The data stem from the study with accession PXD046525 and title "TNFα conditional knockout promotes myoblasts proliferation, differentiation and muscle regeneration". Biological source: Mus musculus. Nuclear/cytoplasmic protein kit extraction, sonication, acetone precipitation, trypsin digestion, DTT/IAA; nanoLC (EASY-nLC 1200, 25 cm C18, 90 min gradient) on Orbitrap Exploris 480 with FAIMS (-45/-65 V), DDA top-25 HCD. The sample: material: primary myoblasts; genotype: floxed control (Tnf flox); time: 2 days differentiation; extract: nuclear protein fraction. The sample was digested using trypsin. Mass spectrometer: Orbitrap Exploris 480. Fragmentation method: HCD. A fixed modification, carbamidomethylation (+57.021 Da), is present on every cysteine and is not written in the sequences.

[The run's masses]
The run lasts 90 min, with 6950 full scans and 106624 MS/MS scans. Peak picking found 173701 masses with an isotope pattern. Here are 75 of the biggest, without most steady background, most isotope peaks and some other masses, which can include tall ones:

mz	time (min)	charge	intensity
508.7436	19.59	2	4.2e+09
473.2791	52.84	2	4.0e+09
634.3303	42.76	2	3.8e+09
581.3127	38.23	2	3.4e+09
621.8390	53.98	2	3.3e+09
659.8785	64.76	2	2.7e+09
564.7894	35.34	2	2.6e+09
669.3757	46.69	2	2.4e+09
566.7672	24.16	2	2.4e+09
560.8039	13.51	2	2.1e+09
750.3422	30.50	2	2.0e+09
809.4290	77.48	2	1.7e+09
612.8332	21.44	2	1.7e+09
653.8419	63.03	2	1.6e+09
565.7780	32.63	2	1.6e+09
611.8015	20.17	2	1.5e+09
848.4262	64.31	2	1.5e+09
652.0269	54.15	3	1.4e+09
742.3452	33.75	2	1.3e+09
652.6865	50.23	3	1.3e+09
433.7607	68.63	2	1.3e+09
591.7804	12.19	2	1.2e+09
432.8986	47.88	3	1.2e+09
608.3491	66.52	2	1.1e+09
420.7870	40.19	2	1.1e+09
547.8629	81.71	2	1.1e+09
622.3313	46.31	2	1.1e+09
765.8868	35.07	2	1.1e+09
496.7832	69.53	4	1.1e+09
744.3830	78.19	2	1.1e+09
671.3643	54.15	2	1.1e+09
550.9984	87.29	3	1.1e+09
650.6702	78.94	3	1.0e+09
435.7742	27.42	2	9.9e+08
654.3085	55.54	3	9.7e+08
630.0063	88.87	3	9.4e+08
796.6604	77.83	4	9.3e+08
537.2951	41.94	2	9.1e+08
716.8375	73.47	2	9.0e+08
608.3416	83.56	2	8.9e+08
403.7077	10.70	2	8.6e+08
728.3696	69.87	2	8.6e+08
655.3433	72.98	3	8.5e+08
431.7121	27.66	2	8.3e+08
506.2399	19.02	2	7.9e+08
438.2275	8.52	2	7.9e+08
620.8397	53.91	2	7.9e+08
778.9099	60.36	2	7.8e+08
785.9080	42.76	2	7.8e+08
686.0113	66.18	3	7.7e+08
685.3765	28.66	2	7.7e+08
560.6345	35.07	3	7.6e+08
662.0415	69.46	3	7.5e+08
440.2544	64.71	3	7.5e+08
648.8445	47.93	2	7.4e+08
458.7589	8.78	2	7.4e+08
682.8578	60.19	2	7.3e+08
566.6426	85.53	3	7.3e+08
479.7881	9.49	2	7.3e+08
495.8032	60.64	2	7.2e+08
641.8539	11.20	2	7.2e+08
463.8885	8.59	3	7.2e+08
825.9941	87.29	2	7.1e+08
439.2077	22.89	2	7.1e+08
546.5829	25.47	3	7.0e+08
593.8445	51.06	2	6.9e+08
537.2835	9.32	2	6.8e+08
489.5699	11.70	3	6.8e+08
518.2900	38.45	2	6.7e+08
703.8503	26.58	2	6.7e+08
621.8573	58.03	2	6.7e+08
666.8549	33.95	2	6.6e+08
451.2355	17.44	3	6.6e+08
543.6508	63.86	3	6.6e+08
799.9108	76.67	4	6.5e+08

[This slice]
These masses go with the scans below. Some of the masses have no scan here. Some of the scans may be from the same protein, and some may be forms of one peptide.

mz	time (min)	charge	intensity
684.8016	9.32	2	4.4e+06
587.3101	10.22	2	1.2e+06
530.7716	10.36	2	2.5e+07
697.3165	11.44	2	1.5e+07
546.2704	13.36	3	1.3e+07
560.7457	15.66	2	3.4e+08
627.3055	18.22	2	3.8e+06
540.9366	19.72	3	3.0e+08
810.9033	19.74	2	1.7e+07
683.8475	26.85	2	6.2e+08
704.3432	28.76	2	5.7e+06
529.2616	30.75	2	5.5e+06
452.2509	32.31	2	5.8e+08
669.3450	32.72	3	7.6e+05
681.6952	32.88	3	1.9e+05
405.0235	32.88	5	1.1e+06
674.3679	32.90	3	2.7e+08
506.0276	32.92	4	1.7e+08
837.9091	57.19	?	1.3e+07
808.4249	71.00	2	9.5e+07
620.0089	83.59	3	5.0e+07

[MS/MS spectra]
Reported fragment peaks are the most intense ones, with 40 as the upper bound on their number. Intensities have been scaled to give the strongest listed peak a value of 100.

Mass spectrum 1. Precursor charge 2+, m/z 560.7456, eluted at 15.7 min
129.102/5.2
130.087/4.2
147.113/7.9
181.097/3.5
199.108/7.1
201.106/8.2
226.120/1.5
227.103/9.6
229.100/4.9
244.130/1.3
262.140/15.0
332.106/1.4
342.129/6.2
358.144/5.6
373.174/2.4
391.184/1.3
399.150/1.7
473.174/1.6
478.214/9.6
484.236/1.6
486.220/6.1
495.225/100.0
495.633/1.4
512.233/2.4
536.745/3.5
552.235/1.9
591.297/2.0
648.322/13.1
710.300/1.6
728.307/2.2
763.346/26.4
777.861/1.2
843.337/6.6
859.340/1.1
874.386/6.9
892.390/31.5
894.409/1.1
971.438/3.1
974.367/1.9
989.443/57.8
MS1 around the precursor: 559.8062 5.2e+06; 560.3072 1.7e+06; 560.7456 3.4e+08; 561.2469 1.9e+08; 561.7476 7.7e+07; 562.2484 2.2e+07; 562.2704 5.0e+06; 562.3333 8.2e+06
Hits:
* MPEDGLSEDK [99%]
Source protein: Caldesmon 1 (Cald1, E9QA16)
Peak labels: 147.11: y1, 262.14: y2, 391.18: y3, 478.21: y4, 591.30: y5, 648.32: y6, 763.35: y7, 892.39: y8, 989.44: y9, 495.23: y9++, 229.10: b2, 358.14: b3, 473.17: b4, 859.34: b8, 974.37: b9, 129.10: y1-H2O, 130.09: y1-NH3, 244.13: y2-H2O, 373.17: y3-H2O, 874.39: y8-H2O, 971.44: y9-H2O, 486.22: y9-H2O++, 201.11: a2, 552.24: precursor-NH3++, 199.11: internal-PE-CO, 227.10: internal-PE, 332.11: internal-SED, 342.13: internal-PED, 399.15: internal-PEDG, 512.23: internal-PEDGL

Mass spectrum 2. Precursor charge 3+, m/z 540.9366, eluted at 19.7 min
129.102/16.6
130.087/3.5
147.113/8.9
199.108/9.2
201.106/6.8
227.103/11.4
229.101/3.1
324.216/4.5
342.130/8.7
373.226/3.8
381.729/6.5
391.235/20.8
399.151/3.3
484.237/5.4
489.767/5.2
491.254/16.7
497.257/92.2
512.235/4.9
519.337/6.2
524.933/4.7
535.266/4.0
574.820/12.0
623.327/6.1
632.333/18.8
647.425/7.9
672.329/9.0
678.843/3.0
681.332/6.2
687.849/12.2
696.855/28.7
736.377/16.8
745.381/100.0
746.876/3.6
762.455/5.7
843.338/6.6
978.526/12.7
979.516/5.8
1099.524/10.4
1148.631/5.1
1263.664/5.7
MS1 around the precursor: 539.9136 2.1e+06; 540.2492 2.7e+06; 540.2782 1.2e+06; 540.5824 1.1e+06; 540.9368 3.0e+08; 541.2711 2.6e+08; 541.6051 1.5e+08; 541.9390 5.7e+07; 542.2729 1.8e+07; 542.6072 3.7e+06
Against scan 1, the neutral mass is about 500.31 Da heavier. The peaks in common include scan 1's b2 and y1. Shifted by that mass, divided by the ion's charge: that scan's y2 to 762.46 (y6 here), y4 to 978.53 (y8 here), y6 to 1148.63 (y10 here), y7 to 1263.66 (y11 here), y9++ to 745.38 (y13++ here).
Hits:
* MPEDGLSEDKKPFK [99%]
Source protein: Caldesmon 1 (Cald1, E9QA16)
Peak labels: 147.11: y1, 391.24: y3, 647.43: y5, 324.22: y5++, 762.46: y6, 381.73: y6++, 978.53: y8, 489.77: y8++, 1148.63: y10, 574.82: y10++, 1263.66: y11, 632.33: y11++, 696.86: y12++, 745.38: y13++, 497.26: y13+++, 229.10: b2, 129.10: y1-H2O, 130.09: y1-NH3, 373.23: y3-H2O, 623.33: y11-H2O++, 687.85: y12-H2O++, 736.38: y13-H2O++, 201.11: a2, 535.27: precursor-NH3+++, 199.11: internal-PE-CO, 227.10: internal-PE, 342.13: internal-PED, 399.15: internal-PEDG, 512.24: internal-PEDGL

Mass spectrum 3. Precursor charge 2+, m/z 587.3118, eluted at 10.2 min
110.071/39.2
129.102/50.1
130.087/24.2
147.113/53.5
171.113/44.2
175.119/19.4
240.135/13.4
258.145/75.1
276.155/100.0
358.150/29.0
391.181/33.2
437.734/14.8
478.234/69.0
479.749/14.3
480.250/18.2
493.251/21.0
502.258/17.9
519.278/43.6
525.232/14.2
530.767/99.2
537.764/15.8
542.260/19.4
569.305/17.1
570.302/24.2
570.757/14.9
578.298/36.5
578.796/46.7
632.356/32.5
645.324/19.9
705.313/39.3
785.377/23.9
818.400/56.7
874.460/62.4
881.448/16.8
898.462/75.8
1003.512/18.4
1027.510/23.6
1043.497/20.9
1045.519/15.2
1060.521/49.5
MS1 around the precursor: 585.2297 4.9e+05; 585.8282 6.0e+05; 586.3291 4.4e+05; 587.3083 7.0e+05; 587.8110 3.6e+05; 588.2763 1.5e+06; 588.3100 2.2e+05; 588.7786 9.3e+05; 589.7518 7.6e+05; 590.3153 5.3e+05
Hits:
* LGENQIKDEK [99%]
Source protein: Caldesmon 1 (Cald1, E9QA16)
Peak labels: 147.11: y1, 276.16: y2, 391.18: y3, 519.28: y4, 632.36: y5, 874.46: y7, 437.73: y7++, 1003.51: y8, 502.26: y8++, 1060.52: y9, 530.77: y9++, 171.11: b2, 542.26: b5, 898.46: b8, 1027.51: b9, 129.10: y1-H2O, 130.09: y1-NH3, 258.15: y2-H2O, 493.25: y8-H2O++, 1043.50: y9-NH3, 525.23: b5-NH3, 578.30: precursor-H2O++, 578.80: precursor-NH3++

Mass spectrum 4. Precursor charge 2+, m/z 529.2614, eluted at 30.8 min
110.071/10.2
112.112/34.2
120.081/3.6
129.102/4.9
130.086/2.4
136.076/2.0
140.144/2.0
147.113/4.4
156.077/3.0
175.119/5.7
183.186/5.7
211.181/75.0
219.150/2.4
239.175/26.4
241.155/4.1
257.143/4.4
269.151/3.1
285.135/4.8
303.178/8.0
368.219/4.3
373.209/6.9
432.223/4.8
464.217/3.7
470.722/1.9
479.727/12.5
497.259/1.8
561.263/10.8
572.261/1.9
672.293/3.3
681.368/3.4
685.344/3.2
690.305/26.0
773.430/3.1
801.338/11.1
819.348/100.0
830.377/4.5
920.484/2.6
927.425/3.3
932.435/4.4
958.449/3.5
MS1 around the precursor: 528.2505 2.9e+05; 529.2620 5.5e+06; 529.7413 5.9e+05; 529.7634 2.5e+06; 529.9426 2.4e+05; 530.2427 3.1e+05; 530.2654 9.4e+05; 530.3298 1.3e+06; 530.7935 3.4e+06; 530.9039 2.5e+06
Hits:
* (+26.02)-VLEEEEQR [75%]
* something unlisted [25%]
Source protein: Caldesmon 1 (Cald1, E9QA16), if the peptide is right
Peak labels: 175.12: y1, 303.18: y2, 432.22: y3, 561.26: y4, 690.31: y5, 819.35: y6, 932.44: y7, 239.18: b2, 368.22: b3, 497.26: b4, 672.29: y5-H2O, 801.34: y6-H2O, 211.18: a2

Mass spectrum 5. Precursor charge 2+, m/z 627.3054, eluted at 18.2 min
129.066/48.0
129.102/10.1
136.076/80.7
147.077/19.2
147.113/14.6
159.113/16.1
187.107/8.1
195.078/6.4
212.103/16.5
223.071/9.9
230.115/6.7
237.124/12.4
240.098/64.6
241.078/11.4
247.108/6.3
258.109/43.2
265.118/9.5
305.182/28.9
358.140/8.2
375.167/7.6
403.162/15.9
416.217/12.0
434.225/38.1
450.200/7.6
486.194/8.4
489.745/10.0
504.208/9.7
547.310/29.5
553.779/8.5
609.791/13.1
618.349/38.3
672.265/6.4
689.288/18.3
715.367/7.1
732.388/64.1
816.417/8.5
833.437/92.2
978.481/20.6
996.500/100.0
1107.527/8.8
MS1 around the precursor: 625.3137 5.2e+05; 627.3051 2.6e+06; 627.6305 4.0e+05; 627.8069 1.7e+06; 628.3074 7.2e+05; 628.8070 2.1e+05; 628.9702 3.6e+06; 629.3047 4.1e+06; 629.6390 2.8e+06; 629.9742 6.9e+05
Hits:
* EQYTNAIEGTK [99%]
Source protein: Caldesmon 1 (Cald1, E9QA16)
Peak labels: 147.11: y1, 305.18: y3, 434.23: y4, 547.31: y5, 618.35: y6, 732.39: y7, 833.44: y8, 996.50: y9, 258.11: b2, 129.10: y1-H2O, 416.22: y4-H2O, 715.37: y7-NH3, 816.42: y8-NH3, 978.48: y9-H2O, 489.75: y9-H2O++, 1107.53: y10-NH3, 553.78: y10-H2O++, 240.10: b2-H2O, 403.16: b3-H2O, 504.21: b4-H2O, 689.29: b6-H2O, 230.12: a2, 237.12: internal-YT-CO, 247.11: internal-YT-H2O, 265.12: internal-YT, 450.20: internal-YTNA, 136.08: imm Y

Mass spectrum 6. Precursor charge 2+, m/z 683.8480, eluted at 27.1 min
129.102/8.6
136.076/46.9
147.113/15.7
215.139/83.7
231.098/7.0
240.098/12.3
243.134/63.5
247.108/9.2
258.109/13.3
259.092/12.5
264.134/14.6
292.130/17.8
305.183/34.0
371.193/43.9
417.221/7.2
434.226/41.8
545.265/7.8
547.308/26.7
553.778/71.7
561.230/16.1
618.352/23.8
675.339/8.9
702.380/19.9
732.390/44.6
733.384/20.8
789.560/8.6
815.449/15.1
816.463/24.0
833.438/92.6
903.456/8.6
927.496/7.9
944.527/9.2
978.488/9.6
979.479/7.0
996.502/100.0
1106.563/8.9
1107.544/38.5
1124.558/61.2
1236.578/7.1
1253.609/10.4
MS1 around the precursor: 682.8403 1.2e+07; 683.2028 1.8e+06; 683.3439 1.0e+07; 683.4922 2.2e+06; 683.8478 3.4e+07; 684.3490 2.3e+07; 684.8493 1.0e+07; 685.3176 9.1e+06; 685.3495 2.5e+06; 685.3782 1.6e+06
Against scan 5, the neutral mass is about 113.09 Da heavier. Shared peaks include scan 5's y1, y3, y4, y5, y6, y7, y8 and y9. Moved by the same mass: that scan's b2 to 371.19 (b3 here).
Hits:
* LEQYTNAIEGTK [99%]
Source protein: Caldesmon 1 (Cald1, E9QA16)
Peak labels: 147.11: y1, 305.18: y3, 434.23: y4, 547.31: y5, 618.35: y6, 732.39: y7, 833.44: y8, 417.22: y8++, 996.50: y9, 1124.56: y10, 1253.61: y11, 243.13: b2, 371.19: b3, 129.10: y1-H2O, 978.49: y9-H2O, 979.48: y9-NH3, 1107.54: y10-NH3, 553.78: y10-H2O++, 1236.58: y11-NH3, 215.14: a2, 675.34: precursor-NH3++, 240.10: internal-EQ-H2O, 258.11: internal-EQ, 264.13: internal-QY-CO, 292.13: internal-QY, 136.08: imm Y

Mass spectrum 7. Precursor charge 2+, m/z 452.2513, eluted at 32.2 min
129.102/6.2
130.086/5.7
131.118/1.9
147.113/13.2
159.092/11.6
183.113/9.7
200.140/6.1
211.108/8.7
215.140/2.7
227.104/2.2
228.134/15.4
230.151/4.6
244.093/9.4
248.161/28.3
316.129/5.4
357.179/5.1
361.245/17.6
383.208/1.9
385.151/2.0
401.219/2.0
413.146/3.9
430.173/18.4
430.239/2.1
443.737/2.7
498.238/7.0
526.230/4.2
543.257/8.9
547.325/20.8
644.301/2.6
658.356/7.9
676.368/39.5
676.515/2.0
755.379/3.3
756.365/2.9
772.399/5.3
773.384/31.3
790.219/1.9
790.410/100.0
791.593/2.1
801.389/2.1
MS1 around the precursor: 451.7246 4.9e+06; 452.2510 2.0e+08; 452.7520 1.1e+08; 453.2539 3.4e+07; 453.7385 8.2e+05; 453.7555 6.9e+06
Hits:
* INEWLTK [99%]
Source protein: Caldesmon 1 (Cald1, E9QA16)
Peak labels: 147.11: y1, 248.16: y2, 361.25: y3, 547.33: y4, 676.37: y5, 790.41: y6, 228.13: b2, 357.18: b3, 543.26: b4, 129.10: y1-H2O, 130.09: y1-NH3, 230.15: y2-H2O, 658.36: y5-H2O, 772.40: y6-H2O, 773.38: y6-NH3, 211.11: b2-NH3, 526.23: b4-NH3, 200.14: a2, 443.74: precursor-NH3++, 215.14: internal-LT, 244.09: internal-NE, 316.13: internal-EW, 383.21: internal-WLT-H2O, 401.22: internal-WLT, 430.17: internal-NEW, 159.09: imm W

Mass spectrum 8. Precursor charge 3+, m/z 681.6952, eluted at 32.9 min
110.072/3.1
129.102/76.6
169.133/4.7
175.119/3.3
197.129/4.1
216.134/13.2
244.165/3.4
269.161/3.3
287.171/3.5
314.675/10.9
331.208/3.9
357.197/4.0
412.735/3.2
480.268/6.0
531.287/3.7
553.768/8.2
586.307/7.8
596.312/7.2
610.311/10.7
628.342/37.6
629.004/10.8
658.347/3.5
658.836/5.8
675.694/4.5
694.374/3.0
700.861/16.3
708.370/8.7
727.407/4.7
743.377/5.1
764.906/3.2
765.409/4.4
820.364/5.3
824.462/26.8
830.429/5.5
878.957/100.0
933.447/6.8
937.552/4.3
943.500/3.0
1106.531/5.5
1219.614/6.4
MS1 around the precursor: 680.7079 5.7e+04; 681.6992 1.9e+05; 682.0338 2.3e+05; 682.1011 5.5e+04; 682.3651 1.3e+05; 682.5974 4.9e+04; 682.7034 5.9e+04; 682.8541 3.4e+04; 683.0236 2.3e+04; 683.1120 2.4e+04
Hits:
* ASKPMKPAASDLPVPAEGVR plus a sodium ion in place of a proton (+21.982 Da), site not determined [90%]
Source protein: Caldesmon 1 (Cald1, E9QA16)
Peak labels: 175.12: y1, 331.21: y3, 531.29: y5, 628.34: y6, 314.68: y6++, 727.41: y7, 824.46: y8, 412.74: y8++, 937.55: y9, 700.86: y14++, 764.91: y15++, 830.43: y16++, 878.96: y17++, 586.31: y17+++, 629.00: y18+++, 287.17: b3, 1106.53: b11, 553.77: b11++, 1219.61: b12, 610.31: b12++, 658.84: b13++, 708.37: b14++, 269.16: b3-H2O, 675.69: precursor-H2O+++, 169.13: internal-PV-CO, 197.13: internal-PV, 216.13: internal-SK, 357.20: internal-KPM, 765.41: y15++ isotope

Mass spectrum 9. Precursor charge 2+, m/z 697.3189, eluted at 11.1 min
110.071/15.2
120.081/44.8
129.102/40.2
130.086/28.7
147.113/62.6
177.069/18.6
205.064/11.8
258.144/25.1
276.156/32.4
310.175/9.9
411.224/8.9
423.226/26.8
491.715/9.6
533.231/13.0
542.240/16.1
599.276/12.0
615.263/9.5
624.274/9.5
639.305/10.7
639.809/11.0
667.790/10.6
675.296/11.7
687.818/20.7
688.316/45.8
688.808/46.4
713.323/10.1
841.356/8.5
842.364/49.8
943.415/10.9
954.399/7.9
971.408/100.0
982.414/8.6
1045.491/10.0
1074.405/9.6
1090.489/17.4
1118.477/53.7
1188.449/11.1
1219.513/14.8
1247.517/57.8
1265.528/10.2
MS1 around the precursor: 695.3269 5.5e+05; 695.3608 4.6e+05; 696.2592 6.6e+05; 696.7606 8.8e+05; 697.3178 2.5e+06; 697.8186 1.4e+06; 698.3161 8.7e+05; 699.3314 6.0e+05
Hits:
* (+26.02)-RGETENEEFEK [30%]
* something unlisted [70%]
Source protein: Caldesmon 1 (Cald1, E9QA16), if the peptide is right
Peak labels: 147.11: y1, 276.16: y2, 423.23: y3, 599.28: b5, 713.32: b6, 842.36: b7, 971.41: b8, 1118.48: b9, 1247.52: b10, 129.10: y1-H2O, 130.09: y1-NH3, 258.14: y2-H2O, 615.26: b10-H2O++, 943.42: a8, 1090.49: a9, 688.32: precursor-H2O++, 688.81: precursor-NH3++, 120.08: imm F

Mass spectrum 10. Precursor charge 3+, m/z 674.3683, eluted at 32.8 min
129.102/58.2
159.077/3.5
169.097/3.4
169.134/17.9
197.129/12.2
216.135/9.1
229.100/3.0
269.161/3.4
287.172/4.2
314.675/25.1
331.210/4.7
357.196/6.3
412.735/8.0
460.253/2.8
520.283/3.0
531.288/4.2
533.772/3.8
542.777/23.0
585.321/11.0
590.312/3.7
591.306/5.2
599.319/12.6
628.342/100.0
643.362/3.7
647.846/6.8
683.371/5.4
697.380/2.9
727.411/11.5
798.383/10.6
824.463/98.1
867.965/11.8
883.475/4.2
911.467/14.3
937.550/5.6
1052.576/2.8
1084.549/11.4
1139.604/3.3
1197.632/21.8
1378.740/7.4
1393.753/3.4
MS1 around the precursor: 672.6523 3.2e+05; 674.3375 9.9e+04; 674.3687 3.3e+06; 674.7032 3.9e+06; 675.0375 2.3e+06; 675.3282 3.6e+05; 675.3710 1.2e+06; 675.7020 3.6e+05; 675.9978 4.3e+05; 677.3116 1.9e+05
Against scan 8, the neutral mass is about 21.98 Da lighter. Recurring here: scan 8's y3, y5, y6, y6++, y7, y8, y8++ and y9. Moved by the same mass, divided by the ion's charge: that scan's b11 to 1084.55, b11++ to 542.78, b12 to 1197.63, b12++ to 599.32, b13++ to 647.85.
Hits:
* ASKPMKPAASDLPVPAEGVR [99%]
Source protein: Caldesmon 1 (Cald1, E9QA16)
Peak labels: 331.21: y3, 460.25: y4, 531.29: y5, 628.34: y6, 314.68: y6++, 727.41: y7, 824.46: y8, 412.74: y8++, 937.55: y9, 1052.58: y10, 1139.60: y11, 1378.74: y14, 867.97: y17++, 159.08: b2, 287.17: b3, 643.36: b6, 1084.55: b11, 542.78: b11++, 1197.63: b12, 599.32: b12++, 647.85: b13++, 1393.75: b14, 697.38: b14++, 269.16: b3-H2O, 533.77: b11-H2O++, 590.31: b12-H2O++, 169.10: internal-PA, 169.13: internal-PV-CO, 197.13: internal-PV, 216.14: internal-SK, 229.10: internal-PM, 357.20: internal-KPM

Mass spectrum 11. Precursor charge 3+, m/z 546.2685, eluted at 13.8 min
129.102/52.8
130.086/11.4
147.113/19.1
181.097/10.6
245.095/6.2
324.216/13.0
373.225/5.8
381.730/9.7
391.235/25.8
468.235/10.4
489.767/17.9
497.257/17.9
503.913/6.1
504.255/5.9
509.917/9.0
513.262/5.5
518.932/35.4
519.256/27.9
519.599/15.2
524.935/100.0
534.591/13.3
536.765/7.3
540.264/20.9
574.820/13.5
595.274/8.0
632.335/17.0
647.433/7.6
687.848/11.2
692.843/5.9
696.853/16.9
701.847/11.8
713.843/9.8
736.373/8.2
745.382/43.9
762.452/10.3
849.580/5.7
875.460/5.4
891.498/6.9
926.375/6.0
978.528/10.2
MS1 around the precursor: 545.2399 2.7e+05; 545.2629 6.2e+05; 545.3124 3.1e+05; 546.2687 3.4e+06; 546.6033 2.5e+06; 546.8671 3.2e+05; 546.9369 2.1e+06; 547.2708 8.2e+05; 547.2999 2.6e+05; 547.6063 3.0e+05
Against scan 2, the neutral mass is about 16.00 Da heavier. Recurring here: scan 2's y6++, y8, y8++, y10++, y11++, y12++, y13++ and y13+++. Moved by the same mass: scan 2's b2 to 245.10.
Hits:
* M(+15.99)PEDGLSEDKKPFK [99%]
Source protein: Caldesmon 1 (Cald1, E9QA16)
Peak labels: 147.11: y1, 391.24: y3, 324.22: y5++, 762.45: y6, 381.73: y6++, 891.50: y7, 978.53: y8, 489.77: y8++, 574.82: y10++, 632.34: y11++, 696.85: y12++, 745.38: y13++, 497.26: y13+++, 245.10: b2, 129.10: y1-H2O, 130.09: y1-NH3, 373.23: y3-H2O, 687.85: y12-H2O++, 736.37: y13-H2O++, 181.10: b2-CH4SO, 595.27: b6-CH4SO, 926.38: b9-CH4SO, 524.94: precursor-CH4SO+++, 540.26: precursor-H2O+++

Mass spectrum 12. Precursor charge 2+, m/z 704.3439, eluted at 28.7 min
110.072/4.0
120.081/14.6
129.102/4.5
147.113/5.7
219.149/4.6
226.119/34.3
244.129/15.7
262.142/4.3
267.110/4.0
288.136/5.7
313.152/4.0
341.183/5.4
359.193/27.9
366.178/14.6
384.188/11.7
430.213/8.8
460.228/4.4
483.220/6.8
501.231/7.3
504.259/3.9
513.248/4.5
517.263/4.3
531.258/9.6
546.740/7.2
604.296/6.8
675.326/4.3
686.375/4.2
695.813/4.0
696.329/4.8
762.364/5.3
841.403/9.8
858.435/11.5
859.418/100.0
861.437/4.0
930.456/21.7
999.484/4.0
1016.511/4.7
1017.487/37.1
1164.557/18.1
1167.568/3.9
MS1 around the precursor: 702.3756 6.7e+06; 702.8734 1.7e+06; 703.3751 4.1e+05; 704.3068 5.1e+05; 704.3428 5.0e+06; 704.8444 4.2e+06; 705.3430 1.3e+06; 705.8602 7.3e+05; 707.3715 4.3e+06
Hits:
* GSVFSAPSASGTPN(+0.98)K [99%]
Source protein: Caldesmon 1 (Cald1, E9QA16)
Peak labels: 147.11: y1, 262.14: y2, 359.19: y3, 517.26: y5, 604.30: y6, 675.33: y7, 762.36: y8, 859.42: y9, 430.21: y9++, 930.46: y10, 1017.49: y11, 1164.56: y12, 244.13: b3, 129.10: y1-H2O, 341.18: y3-H2O, 841.40: y9-H2O, 999.48: y11-H2O, 226.12: b3-H2O, 531.26: b6-H2O, 501.23: internal-PSASGT, 120.08: imm F

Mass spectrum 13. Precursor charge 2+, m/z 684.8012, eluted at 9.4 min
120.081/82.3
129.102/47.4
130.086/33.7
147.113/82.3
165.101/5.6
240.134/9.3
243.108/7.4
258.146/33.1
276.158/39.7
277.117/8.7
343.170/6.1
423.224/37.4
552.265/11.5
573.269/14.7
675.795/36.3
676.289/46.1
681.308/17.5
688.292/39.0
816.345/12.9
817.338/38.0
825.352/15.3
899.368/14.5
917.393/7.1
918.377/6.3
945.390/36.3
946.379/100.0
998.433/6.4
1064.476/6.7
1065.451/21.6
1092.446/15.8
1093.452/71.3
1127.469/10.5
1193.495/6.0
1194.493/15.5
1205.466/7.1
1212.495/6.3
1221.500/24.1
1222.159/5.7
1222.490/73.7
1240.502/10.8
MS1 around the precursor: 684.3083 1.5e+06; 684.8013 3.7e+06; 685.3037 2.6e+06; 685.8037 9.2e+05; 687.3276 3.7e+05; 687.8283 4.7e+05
Hits:
* RGETEN(+0.98)EEFEK [99%]
Source protein: Caldesmon 1 (Cald1, E9QA16)
Peak labels: 147.11: y1, 276.16: y2, 423.22: y3, 552.27: y4, 681.31: y5, 1212.50: y10, 343.17: b3, 573.27: b5, 688.29: b6, 817.34: b7, 946.38: b8, 1093.45: b9, 1222.49: b10, 129.10: y1-H2O, 130.09: y1-NH3, 258.15: y2-H2O, 1194.49: y10-H2O, 1205.47: b10-NH3, 918.38: a8, 1065.45: a9, 675.80: precursor-H2O++, 676.29: precursor-NH3++, 277.12: internal-EF, 120.08: imm F

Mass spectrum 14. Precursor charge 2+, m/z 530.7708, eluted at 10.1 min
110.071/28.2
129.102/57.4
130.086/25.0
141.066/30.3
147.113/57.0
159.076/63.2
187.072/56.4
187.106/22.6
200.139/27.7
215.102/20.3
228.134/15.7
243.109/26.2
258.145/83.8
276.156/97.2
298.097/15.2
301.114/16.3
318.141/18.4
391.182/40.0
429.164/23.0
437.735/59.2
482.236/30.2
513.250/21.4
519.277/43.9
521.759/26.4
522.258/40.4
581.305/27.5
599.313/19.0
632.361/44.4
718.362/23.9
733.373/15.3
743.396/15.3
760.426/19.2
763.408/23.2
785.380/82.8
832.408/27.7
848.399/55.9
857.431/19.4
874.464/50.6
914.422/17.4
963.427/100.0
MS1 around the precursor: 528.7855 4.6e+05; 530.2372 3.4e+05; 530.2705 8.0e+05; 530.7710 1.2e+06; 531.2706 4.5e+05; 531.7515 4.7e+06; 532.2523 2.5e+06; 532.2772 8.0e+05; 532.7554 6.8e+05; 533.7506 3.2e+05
Against scan 3, the neutral mass is about 113.08 Da lighter. Shared peaks include scan 3's y1, y2, y3, y4, y5, y7 and y7++. Shifted by that mass: scan 3's b8 to 785.38 (b7 here), b9 to 914.42 (b8 here).
Hits:
* GENQIKDEK [99%]
Source protein: Caldesmon 1 (Cald1, E9QA16)
Peak labels: 147.11: y1, 276.16: y2, 391.18: y3, 519.28: y4, 632.36: y5, 760.43: y6, 874.46: y7, 437.74: y7++, 187.07: b2, 301.11: b3, 785.38: b7, 914.42: b8, 129.10: y1-H2O, 130.09: y1-NH3, 258.15: y2-H2O, 743.40: y6-NH3, 857.43: y7-NH3, 159.08: a2, 521.76: precursor-H2O++, 522.26: precursor-NH3++, 243.11: internal-NQ

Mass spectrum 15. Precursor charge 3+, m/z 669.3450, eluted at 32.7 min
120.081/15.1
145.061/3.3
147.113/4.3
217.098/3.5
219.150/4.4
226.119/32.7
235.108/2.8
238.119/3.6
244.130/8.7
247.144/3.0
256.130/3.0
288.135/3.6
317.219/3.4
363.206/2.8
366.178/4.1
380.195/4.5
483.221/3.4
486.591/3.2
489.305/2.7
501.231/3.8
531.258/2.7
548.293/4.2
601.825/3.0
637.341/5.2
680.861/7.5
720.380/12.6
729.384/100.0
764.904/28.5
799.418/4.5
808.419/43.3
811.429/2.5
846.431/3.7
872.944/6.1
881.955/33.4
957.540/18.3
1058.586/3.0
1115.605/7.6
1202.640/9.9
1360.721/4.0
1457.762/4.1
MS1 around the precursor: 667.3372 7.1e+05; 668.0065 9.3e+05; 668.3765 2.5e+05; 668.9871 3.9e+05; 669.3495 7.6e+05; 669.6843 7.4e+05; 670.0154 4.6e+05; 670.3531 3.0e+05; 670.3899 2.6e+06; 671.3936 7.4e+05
Compared with scan 12, this peptide measures about 598.34 Da heavier. Shared peaks include that scan's b3 and y1. Moved by the same mass: scan 12's y3 to 957.54 (y9 here), y5 to 1115.61 (y11 here), y6 to 1202.64 (y12 here), y8 to 1360.72 (y14 here), y9 to 1457.76 (y15 here).
Hits:
* GSVFSAPSASGTPNKETAGLK [99%]
Source protein: Caldesmon 1 (Cald1, E9QA16)
Peak labels: 147.11: y1, 317.22: y3, 489.31: y5, 957.54: y9, 1058.59: y10, 1115.61: y11, 1202.64: y12, 601.83: y12++, 637.34: y13++, 1360.72: y14, 680.86: y14++, 1457.76: y15, 729.38: y15++, 764.90: y16++, 808.42: y17++, 881.96: y18++, 145.06: b2, 244.13: b3, 720.38: y15-H2O++, 799.42: y17-H2O++, 872.94: y18-H2O++, 226.12: b3-H2O, 531.26: b6-H2O, 217.10: internal-FS-H2O, 219.15: internal-VF-CO, 235.11: internal-FS, 238.12: internal-SAP-H2O, 247.14: internal-VF, 256.13: internal-SAP, 501.23: internal-PSASGT, 120.08: imm F

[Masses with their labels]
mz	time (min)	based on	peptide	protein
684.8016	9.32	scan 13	RGETEN(+0.98)EEFEK	Cald1
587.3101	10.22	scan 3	LGENQIKDEK	Cald1
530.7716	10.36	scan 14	GENQIKDEK	Cald1
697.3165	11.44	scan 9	(+26.02)-RGETENEEFEK (only a guess)	Cald1, if the peptide is right
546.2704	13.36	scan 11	M(+15.99)PEDGLSEDKKPFK	Cald1
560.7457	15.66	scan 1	MPEDGLSEDK	Cald1
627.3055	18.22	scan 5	EQYTNAIEGTK	Cald1
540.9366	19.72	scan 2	MPEDGLSEDKKPFK	Cald1
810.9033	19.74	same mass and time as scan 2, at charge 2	MPEDGLSEDKKPFK	Cald1
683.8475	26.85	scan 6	LEQYTNAIEGTK	Cald1
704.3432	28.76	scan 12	GSVFSAPSASGTPN(+0.98)K	Cald1
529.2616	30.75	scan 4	(+26.02)-VLEEEEQR (uncertain)	Cald1, if the peptide is right
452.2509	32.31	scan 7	INEWLTK	Cald1
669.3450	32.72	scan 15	GSVFSAPSASGTPNKETAGLK	Cald1
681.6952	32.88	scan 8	ASKPMKPAASDLPVPAEGVR with a sodium ion in place of a proton (+21.982 Da); the site is not settled	Cald1
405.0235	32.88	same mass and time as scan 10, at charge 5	ASKPMKPAASDLPVPAEGVR	Cald1
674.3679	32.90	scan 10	ASKPMKPAASDLPVPAEGVR	Cald1
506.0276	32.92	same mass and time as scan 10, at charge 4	ASKPMKPAASDLPVPAEGVR	Cald1
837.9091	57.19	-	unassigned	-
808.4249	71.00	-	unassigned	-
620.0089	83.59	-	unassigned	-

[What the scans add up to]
- Scans 1, 2, 3, 5, 6, 7, 8, 10, 11, 12, 13, 14 and 15: 11 peptides of Caldesmon 1 (Cald1, E9QA16). These scans cover residues 201-210, 287-297, 366-379, 422-453, 462-482 and 489-495 of its 536 residues. Scans 4 and 9 may belong here too.